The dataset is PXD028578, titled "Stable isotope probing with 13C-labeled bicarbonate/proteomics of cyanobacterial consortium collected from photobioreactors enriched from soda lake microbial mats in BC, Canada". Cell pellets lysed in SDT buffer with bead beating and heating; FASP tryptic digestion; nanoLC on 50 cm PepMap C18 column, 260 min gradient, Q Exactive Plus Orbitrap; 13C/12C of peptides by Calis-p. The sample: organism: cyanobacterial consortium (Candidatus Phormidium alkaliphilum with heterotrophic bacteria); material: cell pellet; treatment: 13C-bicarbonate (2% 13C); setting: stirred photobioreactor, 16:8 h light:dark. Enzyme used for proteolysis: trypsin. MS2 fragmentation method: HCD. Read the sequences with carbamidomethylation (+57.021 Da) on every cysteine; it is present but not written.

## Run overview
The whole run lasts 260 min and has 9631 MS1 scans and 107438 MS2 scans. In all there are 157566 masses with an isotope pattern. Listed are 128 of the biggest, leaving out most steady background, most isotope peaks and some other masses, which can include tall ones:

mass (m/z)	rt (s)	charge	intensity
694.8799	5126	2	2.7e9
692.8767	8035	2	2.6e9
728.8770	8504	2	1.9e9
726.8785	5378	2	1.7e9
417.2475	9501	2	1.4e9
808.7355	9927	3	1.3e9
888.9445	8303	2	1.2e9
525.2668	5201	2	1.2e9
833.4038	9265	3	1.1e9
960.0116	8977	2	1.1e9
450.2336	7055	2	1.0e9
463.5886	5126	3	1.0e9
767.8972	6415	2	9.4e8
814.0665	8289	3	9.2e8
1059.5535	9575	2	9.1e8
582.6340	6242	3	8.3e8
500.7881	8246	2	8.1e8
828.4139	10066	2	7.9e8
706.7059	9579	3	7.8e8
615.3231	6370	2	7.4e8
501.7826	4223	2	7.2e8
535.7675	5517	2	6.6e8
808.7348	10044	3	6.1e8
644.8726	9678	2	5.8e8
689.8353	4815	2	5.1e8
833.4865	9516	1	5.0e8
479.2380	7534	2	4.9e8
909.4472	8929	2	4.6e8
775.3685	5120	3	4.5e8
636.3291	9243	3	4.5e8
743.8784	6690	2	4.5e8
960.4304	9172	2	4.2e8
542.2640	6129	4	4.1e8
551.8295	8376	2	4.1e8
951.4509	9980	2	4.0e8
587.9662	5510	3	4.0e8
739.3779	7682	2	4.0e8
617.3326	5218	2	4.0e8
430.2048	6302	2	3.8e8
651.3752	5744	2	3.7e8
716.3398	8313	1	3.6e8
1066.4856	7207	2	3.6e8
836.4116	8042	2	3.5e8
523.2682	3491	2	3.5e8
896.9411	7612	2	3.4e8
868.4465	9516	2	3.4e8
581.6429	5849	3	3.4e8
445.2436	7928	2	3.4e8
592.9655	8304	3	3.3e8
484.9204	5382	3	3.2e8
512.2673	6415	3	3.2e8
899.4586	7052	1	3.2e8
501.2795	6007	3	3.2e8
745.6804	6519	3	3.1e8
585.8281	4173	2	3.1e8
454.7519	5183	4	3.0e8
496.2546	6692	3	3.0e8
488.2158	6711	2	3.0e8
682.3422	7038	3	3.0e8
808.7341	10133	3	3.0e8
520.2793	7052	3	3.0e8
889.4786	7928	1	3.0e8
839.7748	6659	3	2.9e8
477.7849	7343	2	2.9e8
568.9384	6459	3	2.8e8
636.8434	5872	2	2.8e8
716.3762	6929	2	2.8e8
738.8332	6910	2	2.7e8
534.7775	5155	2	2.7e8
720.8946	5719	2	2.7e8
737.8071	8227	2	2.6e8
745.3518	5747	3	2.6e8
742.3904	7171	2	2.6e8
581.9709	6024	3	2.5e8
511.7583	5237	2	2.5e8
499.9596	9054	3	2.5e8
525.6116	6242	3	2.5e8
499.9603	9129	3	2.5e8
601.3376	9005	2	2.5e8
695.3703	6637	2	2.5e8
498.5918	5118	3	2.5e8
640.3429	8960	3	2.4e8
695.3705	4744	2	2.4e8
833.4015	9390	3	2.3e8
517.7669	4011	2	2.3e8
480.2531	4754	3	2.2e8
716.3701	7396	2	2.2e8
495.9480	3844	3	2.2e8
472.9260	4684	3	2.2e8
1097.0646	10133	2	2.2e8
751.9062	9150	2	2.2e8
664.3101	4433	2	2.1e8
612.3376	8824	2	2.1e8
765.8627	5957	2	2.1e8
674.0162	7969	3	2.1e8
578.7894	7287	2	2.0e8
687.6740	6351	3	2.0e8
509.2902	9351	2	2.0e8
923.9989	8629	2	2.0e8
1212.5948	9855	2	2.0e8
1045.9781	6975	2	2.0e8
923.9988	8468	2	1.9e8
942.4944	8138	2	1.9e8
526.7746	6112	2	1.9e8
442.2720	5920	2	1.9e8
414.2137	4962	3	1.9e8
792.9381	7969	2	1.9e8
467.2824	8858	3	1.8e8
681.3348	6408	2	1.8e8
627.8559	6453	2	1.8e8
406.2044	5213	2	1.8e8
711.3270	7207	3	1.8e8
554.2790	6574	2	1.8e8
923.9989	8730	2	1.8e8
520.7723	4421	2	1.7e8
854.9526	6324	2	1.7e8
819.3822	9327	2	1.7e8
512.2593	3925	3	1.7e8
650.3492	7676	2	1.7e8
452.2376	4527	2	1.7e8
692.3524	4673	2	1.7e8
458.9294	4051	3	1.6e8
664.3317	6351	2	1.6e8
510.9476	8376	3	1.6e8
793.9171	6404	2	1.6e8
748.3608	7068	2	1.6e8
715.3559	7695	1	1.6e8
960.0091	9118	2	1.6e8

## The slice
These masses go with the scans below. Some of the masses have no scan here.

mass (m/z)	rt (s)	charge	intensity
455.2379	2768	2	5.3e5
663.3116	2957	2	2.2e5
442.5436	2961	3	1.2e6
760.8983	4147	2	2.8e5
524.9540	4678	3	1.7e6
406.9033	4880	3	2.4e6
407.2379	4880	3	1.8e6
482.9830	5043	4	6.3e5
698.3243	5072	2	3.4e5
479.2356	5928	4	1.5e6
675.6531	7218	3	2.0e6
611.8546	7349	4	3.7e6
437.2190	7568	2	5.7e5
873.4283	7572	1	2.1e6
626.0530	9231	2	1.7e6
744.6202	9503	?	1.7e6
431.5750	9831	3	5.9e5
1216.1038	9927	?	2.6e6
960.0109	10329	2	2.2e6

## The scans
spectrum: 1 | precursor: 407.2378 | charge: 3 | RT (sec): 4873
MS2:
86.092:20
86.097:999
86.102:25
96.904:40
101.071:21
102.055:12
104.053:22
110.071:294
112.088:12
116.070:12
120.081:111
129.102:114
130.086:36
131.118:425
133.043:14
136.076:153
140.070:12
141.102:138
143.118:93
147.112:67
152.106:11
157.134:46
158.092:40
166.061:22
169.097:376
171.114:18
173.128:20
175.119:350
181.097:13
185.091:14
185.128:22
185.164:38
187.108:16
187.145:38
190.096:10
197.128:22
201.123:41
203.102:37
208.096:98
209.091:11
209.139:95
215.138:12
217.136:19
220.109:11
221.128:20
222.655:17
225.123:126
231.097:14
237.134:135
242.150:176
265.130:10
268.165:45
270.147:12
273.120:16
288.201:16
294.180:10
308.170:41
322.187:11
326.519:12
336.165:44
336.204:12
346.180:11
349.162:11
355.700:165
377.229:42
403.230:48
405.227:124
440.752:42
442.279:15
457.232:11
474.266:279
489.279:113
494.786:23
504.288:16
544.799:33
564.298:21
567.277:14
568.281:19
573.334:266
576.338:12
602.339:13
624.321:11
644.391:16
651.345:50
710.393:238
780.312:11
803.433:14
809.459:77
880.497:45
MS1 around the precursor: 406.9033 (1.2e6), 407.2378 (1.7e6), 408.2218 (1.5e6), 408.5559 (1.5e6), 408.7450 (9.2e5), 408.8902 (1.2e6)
ID: LQPAVHVAIDR picked at isotope +1
Confidence in the match: confident, 99%
Interpreted peaks:
mz,ion
86.097,Imm-L/I
169.097,internal PA
175.119,y1
110.071,Imm-H
474.266,y4
573.334,y5
710.393,y6
242.150,b2
355.700,y6(2+)
141.102,internal PA-28
237.134,internal VH
225.123,b2-17
489.279,y9(2+)
209.139,internal VH-28
143.118,internal AV-28
809.459,y7
403.230,y3
157.134,internal AI-28
268.165,internal PAV
880.497,y8
440.752,y8(2+)
308.170,internal AVH
158.092,y1-17
544.799,y10-17(2+)
185.128,internal AI
101.071,Imm-Q
171.114,internal AV
504.288,internal PAVHV
273.120,y2-17
112.088,Imm-R-17
336.204,internal VHV

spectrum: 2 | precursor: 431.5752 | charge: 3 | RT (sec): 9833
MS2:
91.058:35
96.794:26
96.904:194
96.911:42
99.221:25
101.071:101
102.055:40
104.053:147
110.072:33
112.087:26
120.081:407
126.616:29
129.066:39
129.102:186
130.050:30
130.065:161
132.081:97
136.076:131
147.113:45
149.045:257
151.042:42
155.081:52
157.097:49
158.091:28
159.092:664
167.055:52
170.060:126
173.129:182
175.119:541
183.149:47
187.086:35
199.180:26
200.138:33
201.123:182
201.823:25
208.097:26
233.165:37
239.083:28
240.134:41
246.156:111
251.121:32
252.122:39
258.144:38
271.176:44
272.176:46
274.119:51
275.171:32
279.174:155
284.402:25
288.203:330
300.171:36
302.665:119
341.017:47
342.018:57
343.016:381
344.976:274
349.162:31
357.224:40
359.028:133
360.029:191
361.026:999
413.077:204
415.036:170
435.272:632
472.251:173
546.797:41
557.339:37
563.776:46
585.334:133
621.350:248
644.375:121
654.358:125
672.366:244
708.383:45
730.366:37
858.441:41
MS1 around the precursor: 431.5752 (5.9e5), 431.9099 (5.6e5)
ID: SLRDLSWFLR
Confidence in the match: confident, 99%
Interpreted peaks:
mz,ion
159.092,Imm-W
435.272,y3
175.119,y1
120.081,Imm-F
288.203,y2
621.350,y4
672.366,b6
173.129,a2
201.123,b2
472.251,b4
585.334,b5
654.358,b6-18
644.375,a6
302.665,y4-17(2+)
274.119,internal SW
708.383,y5
271.176,y2-17
858.441,b7
546.797,y8(2+)
357.224,b3
557.339,a5
158.091,y1-17
112.087,Imm-R-17

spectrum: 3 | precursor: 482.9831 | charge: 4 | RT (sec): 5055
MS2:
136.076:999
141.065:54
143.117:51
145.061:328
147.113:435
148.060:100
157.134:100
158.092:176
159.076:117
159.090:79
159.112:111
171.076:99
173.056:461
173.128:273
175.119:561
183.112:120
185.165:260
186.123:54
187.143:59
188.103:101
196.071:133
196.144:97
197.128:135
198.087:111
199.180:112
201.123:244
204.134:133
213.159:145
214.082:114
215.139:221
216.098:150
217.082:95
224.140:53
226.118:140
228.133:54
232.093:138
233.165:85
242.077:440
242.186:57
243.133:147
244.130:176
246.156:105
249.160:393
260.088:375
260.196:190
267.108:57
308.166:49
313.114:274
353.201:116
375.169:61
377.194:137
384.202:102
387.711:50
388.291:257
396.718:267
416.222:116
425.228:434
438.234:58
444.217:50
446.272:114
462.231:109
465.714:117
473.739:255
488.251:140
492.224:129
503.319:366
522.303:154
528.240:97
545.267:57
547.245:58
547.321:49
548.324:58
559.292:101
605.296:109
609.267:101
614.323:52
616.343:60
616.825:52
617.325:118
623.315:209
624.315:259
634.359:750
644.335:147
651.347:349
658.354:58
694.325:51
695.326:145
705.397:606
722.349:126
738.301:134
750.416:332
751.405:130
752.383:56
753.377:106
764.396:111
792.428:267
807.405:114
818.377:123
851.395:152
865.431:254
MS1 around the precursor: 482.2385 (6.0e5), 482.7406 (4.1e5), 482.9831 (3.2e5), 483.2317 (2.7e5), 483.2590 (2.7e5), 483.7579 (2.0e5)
ID: YINAM[Oxidation]IAHHEGALDMAR
Confidence in the match: confident, 99%
Interpreted peaks:
mz,ion
136.076,Imm-Y
175.119,y1
249.160,a2
158.092,y1-17
377.194,y3
492.224,y4
722.349,b6
818.377,y15-17(2+)
462.231,b4
605.296,y5
246.156,y2
609.267,b5
658.354,b6-64
545.267,b5-64
444.217,b4-18

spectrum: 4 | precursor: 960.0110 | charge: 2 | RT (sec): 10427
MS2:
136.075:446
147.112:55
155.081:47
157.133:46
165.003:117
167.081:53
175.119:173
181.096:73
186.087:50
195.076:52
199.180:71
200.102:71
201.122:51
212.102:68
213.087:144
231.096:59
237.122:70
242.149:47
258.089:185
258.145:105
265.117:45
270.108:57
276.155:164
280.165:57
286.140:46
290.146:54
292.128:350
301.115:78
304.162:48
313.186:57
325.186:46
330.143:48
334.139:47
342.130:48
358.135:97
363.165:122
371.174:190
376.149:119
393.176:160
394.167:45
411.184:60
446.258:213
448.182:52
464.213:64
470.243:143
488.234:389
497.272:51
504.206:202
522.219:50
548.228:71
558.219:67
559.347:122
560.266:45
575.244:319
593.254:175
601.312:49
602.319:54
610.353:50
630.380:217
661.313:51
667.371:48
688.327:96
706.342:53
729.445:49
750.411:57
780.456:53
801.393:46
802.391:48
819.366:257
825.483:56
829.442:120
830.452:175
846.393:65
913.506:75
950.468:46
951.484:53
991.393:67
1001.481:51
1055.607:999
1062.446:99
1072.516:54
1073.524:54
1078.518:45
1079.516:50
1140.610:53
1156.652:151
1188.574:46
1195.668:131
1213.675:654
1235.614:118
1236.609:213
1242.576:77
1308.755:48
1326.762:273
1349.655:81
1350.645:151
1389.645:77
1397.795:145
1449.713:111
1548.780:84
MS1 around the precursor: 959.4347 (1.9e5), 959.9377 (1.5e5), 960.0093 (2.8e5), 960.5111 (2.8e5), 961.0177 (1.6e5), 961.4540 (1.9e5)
ID: none found

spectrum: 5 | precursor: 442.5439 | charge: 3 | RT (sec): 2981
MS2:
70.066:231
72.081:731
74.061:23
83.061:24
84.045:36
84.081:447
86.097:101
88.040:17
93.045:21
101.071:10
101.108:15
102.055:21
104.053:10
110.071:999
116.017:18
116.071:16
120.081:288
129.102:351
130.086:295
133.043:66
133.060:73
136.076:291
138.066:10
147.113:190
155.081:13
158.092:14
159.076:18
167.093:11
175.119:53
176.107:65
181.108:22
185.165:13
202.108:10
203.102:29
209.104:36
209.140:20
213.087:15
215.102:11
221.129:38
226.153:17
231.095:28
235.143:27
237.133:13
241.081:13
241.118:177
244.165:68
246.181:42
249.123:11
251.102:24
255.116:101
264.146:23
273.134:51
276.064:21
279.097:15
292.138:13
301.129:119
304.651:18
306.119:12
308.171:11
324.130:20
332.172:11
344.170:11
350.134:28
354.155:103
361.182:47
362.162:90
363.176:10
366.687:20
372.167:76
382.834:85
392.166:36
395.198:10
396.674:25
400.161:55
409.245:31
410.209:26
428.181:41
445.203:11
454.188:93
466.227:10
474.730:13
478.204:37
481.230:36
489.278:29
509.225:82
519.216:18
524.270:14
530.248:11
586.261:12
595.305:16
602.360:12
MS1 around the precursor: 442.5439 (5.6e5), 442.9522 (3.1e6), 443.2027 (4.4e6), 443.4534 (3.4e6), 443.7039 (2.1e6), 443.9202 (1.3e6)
ID: FTEEGCLKGER
Confidence in the match: probable, 90%
Interpreted peaks:
mz,ion
84.081,Imm-K-17
120.081,Imm-F
86.097,Imm-L/I
133.043,Imm-C(cam)
175.119,y1
361.182,y3
221.129,a2
84.045,Imm-E-18
489.278,y4
410.209,y7(2+)
74.061,Imm-T
102.055,Imm-E
101.108,Imm-K
158.092,y1-17
474.730,y8(2+)
602.360,y5
249.123,b2
530.248,y9-18(2+)

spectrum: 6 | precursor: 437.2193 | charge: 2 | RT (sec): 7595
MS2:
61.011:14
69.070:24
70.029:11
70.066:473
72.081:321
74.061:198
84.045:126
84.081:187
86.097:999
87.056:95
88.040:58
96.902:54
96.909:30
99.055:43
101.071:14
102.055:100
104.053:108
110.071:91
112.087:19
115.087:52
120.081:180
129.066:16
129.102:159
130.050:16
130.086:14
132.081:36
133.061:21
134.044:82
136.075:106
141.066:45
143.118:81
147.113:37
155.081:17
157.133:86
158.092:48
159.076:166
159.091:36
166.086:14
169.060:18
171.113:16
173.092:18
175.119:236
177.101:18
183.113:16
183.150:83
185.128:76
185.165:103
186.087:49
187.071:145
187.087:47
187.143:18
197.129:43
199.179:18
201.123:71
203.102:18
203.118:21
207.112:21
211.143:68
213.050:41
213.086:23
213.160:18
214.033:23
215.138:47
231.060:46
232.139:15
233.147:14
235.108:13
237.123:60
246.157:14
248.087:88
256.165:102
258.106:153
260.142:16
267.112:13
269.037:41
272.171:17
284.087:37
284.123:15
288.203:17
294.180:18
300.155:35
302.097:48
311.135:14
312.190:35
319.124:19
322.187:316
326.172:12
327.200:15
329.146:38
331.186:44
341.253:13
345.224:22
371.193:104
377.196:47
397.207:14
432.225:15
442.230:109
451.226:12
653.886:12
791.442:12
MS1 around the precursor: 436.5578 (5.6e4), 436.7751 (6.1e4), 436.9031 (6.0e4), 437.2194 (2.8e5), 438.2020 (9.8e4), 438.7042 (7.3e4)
ID: DAAIAIAND
Confidence in the match: probable, 85%
Interpreted peaks:
mz,ion
86.097,Imm-L/I
159.076,a2
258.106,b3
187.071,b2
442.230,b5
371.193,b4
256.165,internal AAI
87.056,Imm-N
248.087,y2
134.044,y1
88.040,a1
302.097,y3-17
231.060,y2-17
319.124,y3
169.060,b2-18
327.200,internal AAIA

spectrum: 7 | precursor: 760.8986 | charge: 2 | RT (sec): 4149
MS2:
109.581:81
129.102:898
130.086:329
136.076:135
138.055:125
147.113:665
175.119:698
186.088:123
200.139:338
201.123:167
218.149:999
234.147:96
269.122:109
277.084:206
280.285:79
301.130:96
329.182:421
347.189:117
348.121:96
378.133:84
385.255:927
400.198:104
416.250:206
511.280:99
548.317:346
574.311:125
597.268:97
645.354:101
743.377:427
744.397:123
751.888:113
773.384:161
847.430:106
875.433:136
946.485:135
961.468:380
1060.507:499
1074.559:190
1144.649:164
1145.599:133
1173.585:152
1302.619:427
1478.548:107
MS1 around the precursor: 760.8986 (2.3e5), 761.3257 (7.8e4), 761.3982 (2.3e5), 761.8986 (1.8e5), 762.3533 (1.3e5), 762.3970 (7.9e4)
ID: ERVNYVNANIEAK picked at isotope +1
Confidence in the match: confident, 99%
Interpreted peaks:
mz,ion
218.149,y2
129.102,y1-18
147.113,y1
1060.507,b9
1302.619,b11
743.377,b6-18
329.182,y3-18
200.139,y2-18
130.086,y1-17
201.123,y2-17
1173.585,b10
875.433,b7
946.485,b8
136.076,Imm-Y
1145.599,a10
574.311,y5
347.189,y3
751.888,precursor-17(2+)
269.122,b2-17
847.430,a7
645.354,y6

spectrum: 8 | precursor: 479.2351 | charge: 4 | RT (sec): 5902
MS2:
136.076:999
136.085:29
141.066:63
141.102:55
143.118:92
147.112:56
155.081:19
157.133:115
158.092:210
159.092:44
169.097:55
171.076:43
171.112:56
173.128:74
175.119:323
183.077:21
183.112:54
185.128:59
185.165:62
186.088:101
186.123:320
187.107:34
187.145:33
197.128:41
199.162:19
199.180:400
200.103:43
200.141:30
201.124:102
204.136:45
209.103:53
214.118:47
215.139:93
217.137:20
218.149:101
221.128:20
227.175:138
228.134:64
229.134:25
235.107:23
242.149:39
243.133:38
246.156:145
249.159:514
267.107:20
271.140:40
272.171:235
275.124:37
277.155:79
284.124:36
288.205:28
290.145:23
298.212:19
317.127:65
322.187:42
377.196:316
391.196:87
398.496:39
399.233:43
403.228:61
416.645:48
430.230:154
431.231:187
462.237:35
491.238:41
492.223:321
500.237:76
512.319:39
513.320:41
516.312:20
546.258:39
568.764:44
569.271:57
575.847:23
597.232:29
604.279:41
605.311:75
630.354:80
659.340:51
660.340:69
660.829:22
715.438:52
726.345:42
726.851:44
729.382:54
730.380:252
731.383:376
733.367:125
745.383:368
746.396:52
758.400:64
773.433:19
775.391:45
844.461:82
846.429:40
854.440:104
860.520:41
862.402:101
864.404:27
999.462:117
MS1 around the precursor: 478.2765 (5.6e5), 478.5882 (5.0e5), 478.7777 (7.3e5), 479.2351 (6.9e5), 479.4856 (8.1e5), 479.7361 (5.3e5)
ID: YINAMIAHHEGALDMAR picked at isotope +1
Confidence in the match: confident, 99%
Interpreted peaks:
mz,ion
136.076,Imm-Y
249.159,a2
175.119,y1
492.223,y4
377.196,y3
158.092,y1-17
246.156,y2
733.367,y7
999.462,y9
862.402,y8
391.196,b3
277.155,b2
500.237,y9(2+)
605.311,y5
317.127,internal NAM
569.271,y10(2+) M+1
726.851,y13(2+) M+1
568.764,y10(2+)
322.187,internal IAH
726.345,y13(2+)
604.279,y11(2+)
491.238,y9-18(2+)
242.149,internal GAL
546.258,y15(3+)
462.237,b4
229.134,y2-17
660.829,y12(2+)

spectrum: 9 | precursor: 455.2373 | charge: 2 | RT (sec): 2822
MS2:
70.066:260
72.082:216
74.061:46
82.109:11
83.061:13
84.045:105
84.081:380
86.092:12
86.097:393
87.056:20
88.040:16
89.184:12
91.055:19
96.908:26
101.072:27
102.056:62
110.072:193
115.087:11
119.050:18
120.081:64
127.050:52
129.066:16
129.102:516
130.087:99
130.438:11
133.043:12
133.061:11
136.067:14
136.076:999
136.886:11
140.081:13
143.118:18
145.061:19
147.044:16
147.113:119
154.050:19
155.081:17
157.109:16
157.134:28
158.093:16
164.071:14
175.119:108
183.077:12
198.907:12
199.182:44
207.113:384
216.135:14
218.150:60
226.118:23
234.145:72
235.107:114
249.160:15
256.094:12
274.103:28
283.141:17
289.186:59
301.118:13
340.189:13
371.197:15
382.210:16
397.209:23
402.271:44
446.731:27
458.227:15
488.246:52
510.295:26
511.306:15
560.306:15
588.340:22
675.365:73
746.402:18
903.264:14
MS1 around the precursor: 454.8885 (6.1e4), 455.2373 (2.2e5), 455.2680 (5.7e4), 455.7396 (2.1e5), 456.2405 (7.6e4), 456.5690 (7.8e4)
ID: YASGELAAK
Confidence in the match: confident, 99%
Interpreted peaks:
mz,ion
136.076,Imm-Y
129.102,y1-18
86.097,Imm-L/I
207.113,a2
84.081,Imm-K-17
147.113,y1
235.107,b2
84.045,Imm-E-18
130.087,y1-17
675.365,y7
102.056,Imm-E
218.150,y2
289.186,y3
127.050,internal SG-18
402.271,y4
274.103,internal SGE
446.731,precursor-17(2+)
588.340,y6
145.061,internal SG
746.402,y8
256.094,internal SGE-18

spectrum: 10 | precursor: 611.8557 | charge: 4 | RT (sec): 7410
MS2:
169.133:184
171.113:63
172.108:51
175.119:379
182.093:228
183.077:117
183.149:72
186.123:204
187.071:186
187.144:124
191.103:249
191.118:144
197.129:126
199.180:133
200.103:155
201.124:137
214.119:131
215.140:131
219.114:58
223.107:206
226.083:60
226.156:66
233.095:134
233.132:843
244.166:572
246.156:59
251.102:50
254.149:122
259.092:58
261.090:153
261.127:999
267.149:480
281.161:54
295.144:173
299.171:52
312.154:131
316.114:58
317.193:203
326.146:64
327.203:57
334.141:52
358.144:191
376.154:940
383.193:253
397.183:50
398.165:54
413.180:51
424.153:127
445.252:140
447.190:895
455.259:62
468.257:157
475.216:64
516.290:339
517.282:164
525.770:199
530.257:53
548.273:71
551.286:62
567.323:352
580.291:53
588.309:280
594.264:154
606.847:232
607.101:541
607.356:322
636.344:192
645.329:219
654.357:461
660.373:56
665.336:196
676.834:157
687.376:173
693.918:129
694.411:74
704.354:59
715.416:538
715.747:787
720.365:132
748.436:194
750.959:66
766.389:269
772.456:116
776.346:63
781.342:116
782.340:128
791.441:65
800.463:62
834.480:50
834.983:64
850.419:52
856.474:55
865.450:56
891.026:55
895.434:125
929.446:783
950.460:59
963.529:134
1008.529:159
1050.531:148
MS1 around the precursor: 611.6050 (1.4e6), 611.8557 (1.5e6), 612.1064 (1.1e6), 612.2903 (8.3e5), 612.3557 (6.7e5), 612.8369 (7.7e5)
ID: QAVPLLRPERPLVGTGLEAQAAR picked at isotope +2
Confidence in the match: probable, 90%
Interpreted peaks:
mz,ion
715.747,y20(3+) M+1
607.101,precursor-17(4+)
715.416,y20(3+)
175.119,y1
516.290,y5
607.356,precursor-17(4+) M+1
606.847,precursor-18(4+)
182.093,b2-18
645.329,y6
317.193,y3
748.436,y21(3+)
200.103,b2
445.252,y4
183.077,b2-17
834.983,b16-17(2+) M+1
246.156,y2
891.026,b17-17(2+)
281.161,b3-18
299.171,b3
172.108,a2
834.480,b16-17(2+)

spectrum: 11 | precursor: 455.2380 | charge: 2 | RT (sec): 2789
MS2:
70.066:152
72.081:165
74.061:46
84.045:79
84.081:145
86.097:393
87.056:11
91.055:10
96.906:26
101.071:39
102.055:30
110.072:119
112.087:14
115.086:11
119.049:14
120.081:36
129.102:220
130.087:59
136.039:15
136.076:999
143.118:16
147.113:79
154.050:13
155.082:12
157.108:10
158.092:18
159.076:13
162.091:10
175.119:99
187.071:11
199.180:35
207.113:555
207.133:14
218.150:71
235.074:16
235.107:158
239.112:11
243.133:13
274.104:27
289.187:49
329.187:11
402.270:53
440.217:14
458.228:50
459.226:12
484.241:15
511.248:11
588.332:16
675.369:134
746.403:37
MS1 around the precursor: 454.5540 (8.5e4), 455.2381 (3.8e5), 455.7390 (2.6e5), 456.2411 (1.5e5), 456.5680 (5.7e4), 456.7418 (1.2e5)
Same precursor as scan 9. Shared peaks include that scan's b2, y1, y2, y3, y4, y6, y7 and y8.
ID: YASGELAAK
Confidence in the match: confident, 99%
Interpreted peaks:
mz,ion
136.076,Imm-Y
207.113,a2
86.097,Imm-L/I
129.102,y1-18
235.107,b2
84.081,Imm-K-17
675.369,y7
84.045,Imm-E-18
147.113,y1
218.150,y2
130.087,y1-17
402.270,y4
289.187,y3
746.403,y8
102.055,Imm-E
274.104,internal SGE
588.332,y6
159.076,internal AS
243.133,internal EL
187.071,internal GE

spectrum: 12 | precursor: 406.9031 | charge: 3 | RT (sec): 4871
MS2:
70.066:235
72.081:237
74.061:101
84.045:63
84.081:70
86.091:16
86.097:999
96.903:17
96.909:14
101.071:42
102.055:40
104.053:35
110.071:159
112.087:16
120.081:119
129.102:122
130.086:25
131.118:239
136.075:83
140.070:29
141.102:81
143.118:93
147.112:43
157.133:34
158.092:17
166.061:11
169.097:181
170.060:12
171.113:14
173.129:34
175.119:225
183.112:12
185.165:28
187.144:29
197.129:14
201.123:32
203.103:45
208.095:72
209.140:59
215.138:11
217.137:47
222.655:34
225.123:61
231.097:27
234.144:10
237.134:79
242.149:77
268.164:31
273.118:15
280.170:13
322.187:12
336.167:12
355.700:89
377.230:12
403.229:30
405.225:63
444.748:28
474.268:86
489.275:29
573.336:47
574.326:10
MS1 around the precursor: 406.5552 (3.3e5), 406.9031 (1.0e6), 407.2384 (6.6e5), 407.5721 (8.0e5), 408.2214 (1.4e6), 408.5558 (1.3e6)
ID: LQPAVHVAIDR
Confidence in the match: probable, 90%
Interpreted peaks:
mz,ion
86.097,Imm-L/I
72.081,Imm-V
70.066,Imm-P
175.119,y1
169.097,internal PA
110.071,Imm-H
143.118,internal AV-28
355.700,y6(2+)
474.268,y4
141.102,internal PA-28
237.134,internal VH
242.149,b2
84.045,Imm-Q-17
405.225,internal PAVH
225.123,b2-17
209.140,internal VH-28
573.336,y5
101.071,Imm-Q
268.164,internal PAV
403.229,y3
489.275,y9(2+)
158.092,y1-17
112.087,Imm-R-17
273.118,y2-17
171.113,internal AV

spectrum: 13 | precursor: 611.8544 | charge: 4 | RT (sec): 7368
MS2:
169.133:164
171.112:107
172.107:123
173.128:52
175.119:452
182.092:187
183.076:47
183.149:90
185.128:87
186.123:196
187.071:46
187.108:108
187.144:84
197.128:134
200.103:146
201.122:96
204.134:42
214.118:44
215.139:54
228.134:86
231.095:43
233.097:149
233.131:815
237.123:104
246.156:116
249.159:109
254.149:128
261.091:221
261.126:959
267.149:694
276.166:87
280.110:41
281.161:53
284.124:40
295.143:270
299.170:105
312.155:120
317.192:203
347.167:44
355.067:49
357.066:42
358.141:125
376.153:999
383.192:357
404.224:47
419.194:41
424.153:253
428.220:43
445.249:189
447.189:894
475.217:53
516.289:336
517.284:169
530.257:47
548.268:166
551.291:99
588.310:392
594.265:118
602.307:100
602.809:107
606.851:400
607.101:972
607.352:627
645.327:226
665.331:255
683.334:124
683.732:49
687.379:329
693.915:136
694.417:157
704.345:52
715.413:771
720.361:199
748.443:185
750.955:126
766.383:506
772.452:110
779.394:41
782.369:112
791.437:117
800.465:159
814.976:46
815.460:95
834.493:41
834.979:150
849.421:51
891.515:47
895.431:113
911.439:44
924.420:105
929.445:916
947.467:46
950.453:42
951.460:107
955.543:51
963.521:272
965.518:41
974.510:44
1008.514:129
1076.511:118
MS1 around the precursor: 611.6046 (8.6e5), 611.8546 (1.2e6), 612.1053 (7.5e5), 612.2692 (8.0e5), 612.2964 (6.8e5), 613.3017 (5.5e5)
ID: QAVPLLRPERPLVGTGLEAQAAR picked at isotope +2
Confidence in the match: probable, 90%
Interpreted peaks:
mz,ion
607.101,precursor-17(4+)
715.413,y20(3+)
607.352,precursor-17(4+) M+1
175.119,y1
606.851,precursor-18(4+)
516.289,y5
645.327,y6
317.192,y3
445.249,y4
182.092,b2-18
748.443,y21(3+)
200.103,b2
172.107,a2
246.156,y2
299.170,b3
281.161,b3-18
955.543,b18-17(2+)
183.076,b2-17
428.220,y4-17

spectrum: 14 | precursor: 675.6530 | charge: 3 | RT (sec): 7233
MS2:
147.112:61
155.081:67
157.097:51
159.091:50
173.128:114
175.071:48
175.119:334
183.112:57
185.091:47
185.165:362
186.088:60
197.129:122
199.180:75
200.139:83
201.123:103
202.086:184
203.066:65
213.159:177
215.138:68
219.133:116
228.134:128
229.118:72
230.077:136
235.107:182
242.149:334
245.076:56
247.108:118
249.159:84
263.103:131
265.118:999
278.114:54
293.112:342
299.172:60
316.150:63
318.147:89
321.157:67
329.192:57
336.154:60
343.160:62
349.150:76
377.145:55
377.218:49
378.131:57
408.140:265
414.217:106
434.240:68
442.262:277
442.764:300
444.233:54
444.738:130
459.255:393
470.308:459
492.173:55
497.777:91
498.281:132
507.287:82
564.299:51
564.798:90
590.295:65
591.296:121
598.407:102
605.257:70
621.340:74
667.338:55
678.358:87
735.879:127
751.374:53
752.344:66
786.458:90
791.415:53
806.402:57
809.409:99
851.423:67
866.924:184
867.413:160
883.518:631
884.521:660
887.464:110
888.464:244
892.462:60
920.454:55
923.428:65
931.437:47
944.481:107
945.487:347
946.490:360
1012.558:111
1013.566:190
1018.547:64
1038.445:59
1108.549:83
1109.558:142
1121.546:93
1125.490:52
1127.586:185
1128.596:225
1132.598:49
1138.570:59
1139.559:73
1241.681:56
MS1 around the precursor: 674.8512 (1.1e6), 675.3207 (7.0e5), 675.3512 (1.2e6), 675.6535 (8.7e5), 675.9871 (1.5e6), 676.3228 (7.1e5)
ID: YEDFDN[Deamidated]LDEPGMKPVVR
Confidence in the match: likely, 65%
Other candidates: YEDFDNLDEPGMKPVVR picked at isotope +1 [unlikely, 25%]
A deamidated peptide is hard to tell from a heavier isotope of the unmodified one.
Interpreted peaks under the best match:
mz,ion
265.118,a2
884.521,y8 M+1
883.518,y8
470.308,y4
293.112,b2
175.119,y1
442.764,y8(2+) M+1
442.262,y8(2+)
408.140,b3
1128.596,y10 M+1
1127.586,y10
866.924,y15(2+)
1012.558,y9
414.217,internal PGMK
598.407,y5
809.409,y14(2+)
497.777,y9-18(2+)
786.458,y7
678.358,y12(2+)
378.131,internal DFD
564.299,y10(2+)
931.437,y16(2+)

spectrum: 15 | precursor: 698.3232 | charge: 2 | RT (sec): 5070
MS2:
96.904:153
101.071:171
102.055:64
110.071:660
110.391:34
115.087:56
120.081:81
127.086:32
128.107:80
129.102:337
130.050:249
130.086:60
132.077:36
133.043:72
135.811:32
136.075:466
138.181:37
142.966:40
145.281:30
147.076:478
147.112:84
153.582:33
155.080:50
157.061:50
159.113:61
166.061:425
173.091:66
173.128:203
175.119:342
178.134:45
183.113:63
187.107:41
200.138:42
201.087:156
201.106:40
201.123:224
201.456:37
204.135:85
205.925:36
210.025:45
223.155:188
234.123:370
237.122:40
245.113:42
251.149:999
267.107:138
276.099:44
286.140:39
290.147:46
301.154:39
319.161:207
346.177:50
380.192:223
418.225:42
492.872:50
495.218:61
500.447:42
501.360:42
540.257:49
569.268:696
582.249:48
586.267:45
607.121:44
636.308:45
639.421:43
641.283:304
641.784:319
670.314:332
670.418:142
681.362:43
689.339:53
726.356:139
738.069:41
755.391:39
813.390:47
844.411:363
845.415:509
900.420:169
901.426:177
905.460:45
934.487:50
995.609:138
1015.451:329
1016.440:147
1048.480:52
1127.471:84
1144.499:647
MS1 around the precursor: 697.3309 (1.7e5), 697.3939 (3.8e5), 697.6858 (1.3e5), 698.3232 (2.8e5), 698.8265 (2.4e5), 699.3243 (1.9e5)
ID: IHEDSSVSSMFR picked at isotope +1
Confidence in the match: confident, 99%
Interpreted peaks:
mz,ion
251.149,b2
110.071,Imm-H
1144.499,y10
175.119,y1
1015.451,y9
641.784,y11(2+) M+1
641.283,y11(2+)
380.192,b3
223.155,a2
901.426,y8 M+1
900.420,y8
726.356,y6
1127.471,y10-17
120.081,Imm-F
102.055,Imm-E
495.218,b4
540.257,y4
582.249,b5
813.390,y7

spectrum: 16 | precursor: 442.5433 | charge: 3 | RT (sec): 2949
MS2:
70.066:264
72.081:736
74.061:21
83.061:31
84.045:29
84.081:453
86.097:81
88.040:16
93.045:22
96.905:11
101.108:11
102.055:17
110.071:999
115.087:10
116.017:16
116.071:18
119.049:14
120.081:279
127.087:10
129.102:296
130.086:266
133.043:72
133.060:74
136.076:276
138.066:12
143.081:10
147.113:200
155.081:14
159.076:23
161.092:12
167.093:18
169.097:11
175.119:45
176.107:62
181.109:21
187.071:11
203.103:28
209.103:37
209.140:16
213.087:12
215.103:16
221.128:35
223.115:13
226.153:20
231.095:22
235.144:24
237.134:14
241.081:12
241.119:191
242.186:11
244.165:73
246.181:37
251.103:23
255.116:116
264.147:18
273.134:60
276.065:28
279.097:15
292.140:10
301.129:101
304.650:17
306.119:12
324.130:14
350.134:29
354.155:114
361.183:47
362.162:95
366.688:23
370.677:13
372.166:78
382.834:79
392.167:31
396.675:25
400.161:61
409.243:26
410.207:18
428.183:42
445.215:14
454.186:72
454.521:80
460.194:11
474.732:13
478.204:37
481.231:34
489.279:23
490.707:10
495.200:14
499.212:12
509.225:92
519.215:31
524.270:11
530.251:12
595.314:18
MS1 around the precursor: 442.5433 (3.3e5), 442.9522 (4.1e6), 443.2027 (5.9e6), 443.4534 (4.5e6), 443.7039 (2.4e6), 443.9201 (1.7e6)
Same precursor as scan 5. Recurring here: scan 5's y1, y3, y4, y7(2+) and y8(2+).
ID: FTEEGCLKGER
Confidence in the match: probable, 90%
Interpreted peaks:
mz,ion
84.081,Imm-K-17
120.081,Imm-F
86.097,Imm-L/I
133.043,Imm-C(cam)
361.183,y3
175.119,y1
221.128,a2
84.045,Imm-E-18
489.279,y4
74.061,Imm-T
410.207,y7(2+)
102.055,Imm-E
474.732,y8(2+)
530.251,y9-18(2+)
101.108,Imm-K

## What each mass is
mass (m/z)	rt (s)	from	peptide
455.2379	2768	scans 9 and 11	YASGELAAK
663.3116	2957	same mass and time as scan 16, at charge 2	FTEEGCLKGER
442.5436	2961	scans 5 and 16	FTEEGCLKGER
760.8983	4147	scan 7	ERVNYVNANIEAK picked at isotope +1
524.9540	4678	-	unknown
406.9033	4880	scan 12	LQPAVHVAIDR
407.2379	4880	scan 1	LQPAVHVAIDR picked at isotope +1
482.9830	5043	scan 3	YINAM[Oxidation]IAHHEGALDMAR
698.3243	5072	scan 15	IHEDSSVSSMFR picked at isotope +1
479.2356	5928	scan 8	YINAMIAHHEGALDMAR picked at isotope +1
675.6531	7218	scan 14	YEDFDN[Deamidated]LDEPGMKPVVR (uncertain)
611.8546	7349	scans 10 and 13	QAVPLLRPERPLVGTGLEAQAAR picked at isotope +2
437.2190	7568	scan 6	DAAIAIAND
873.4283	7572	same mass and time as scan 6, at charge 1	DAAIAIAND
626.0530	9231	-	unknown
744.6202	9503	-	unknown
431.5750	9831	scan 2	SLRDLSWFLR
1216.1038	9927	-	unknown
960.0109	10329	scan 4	unknown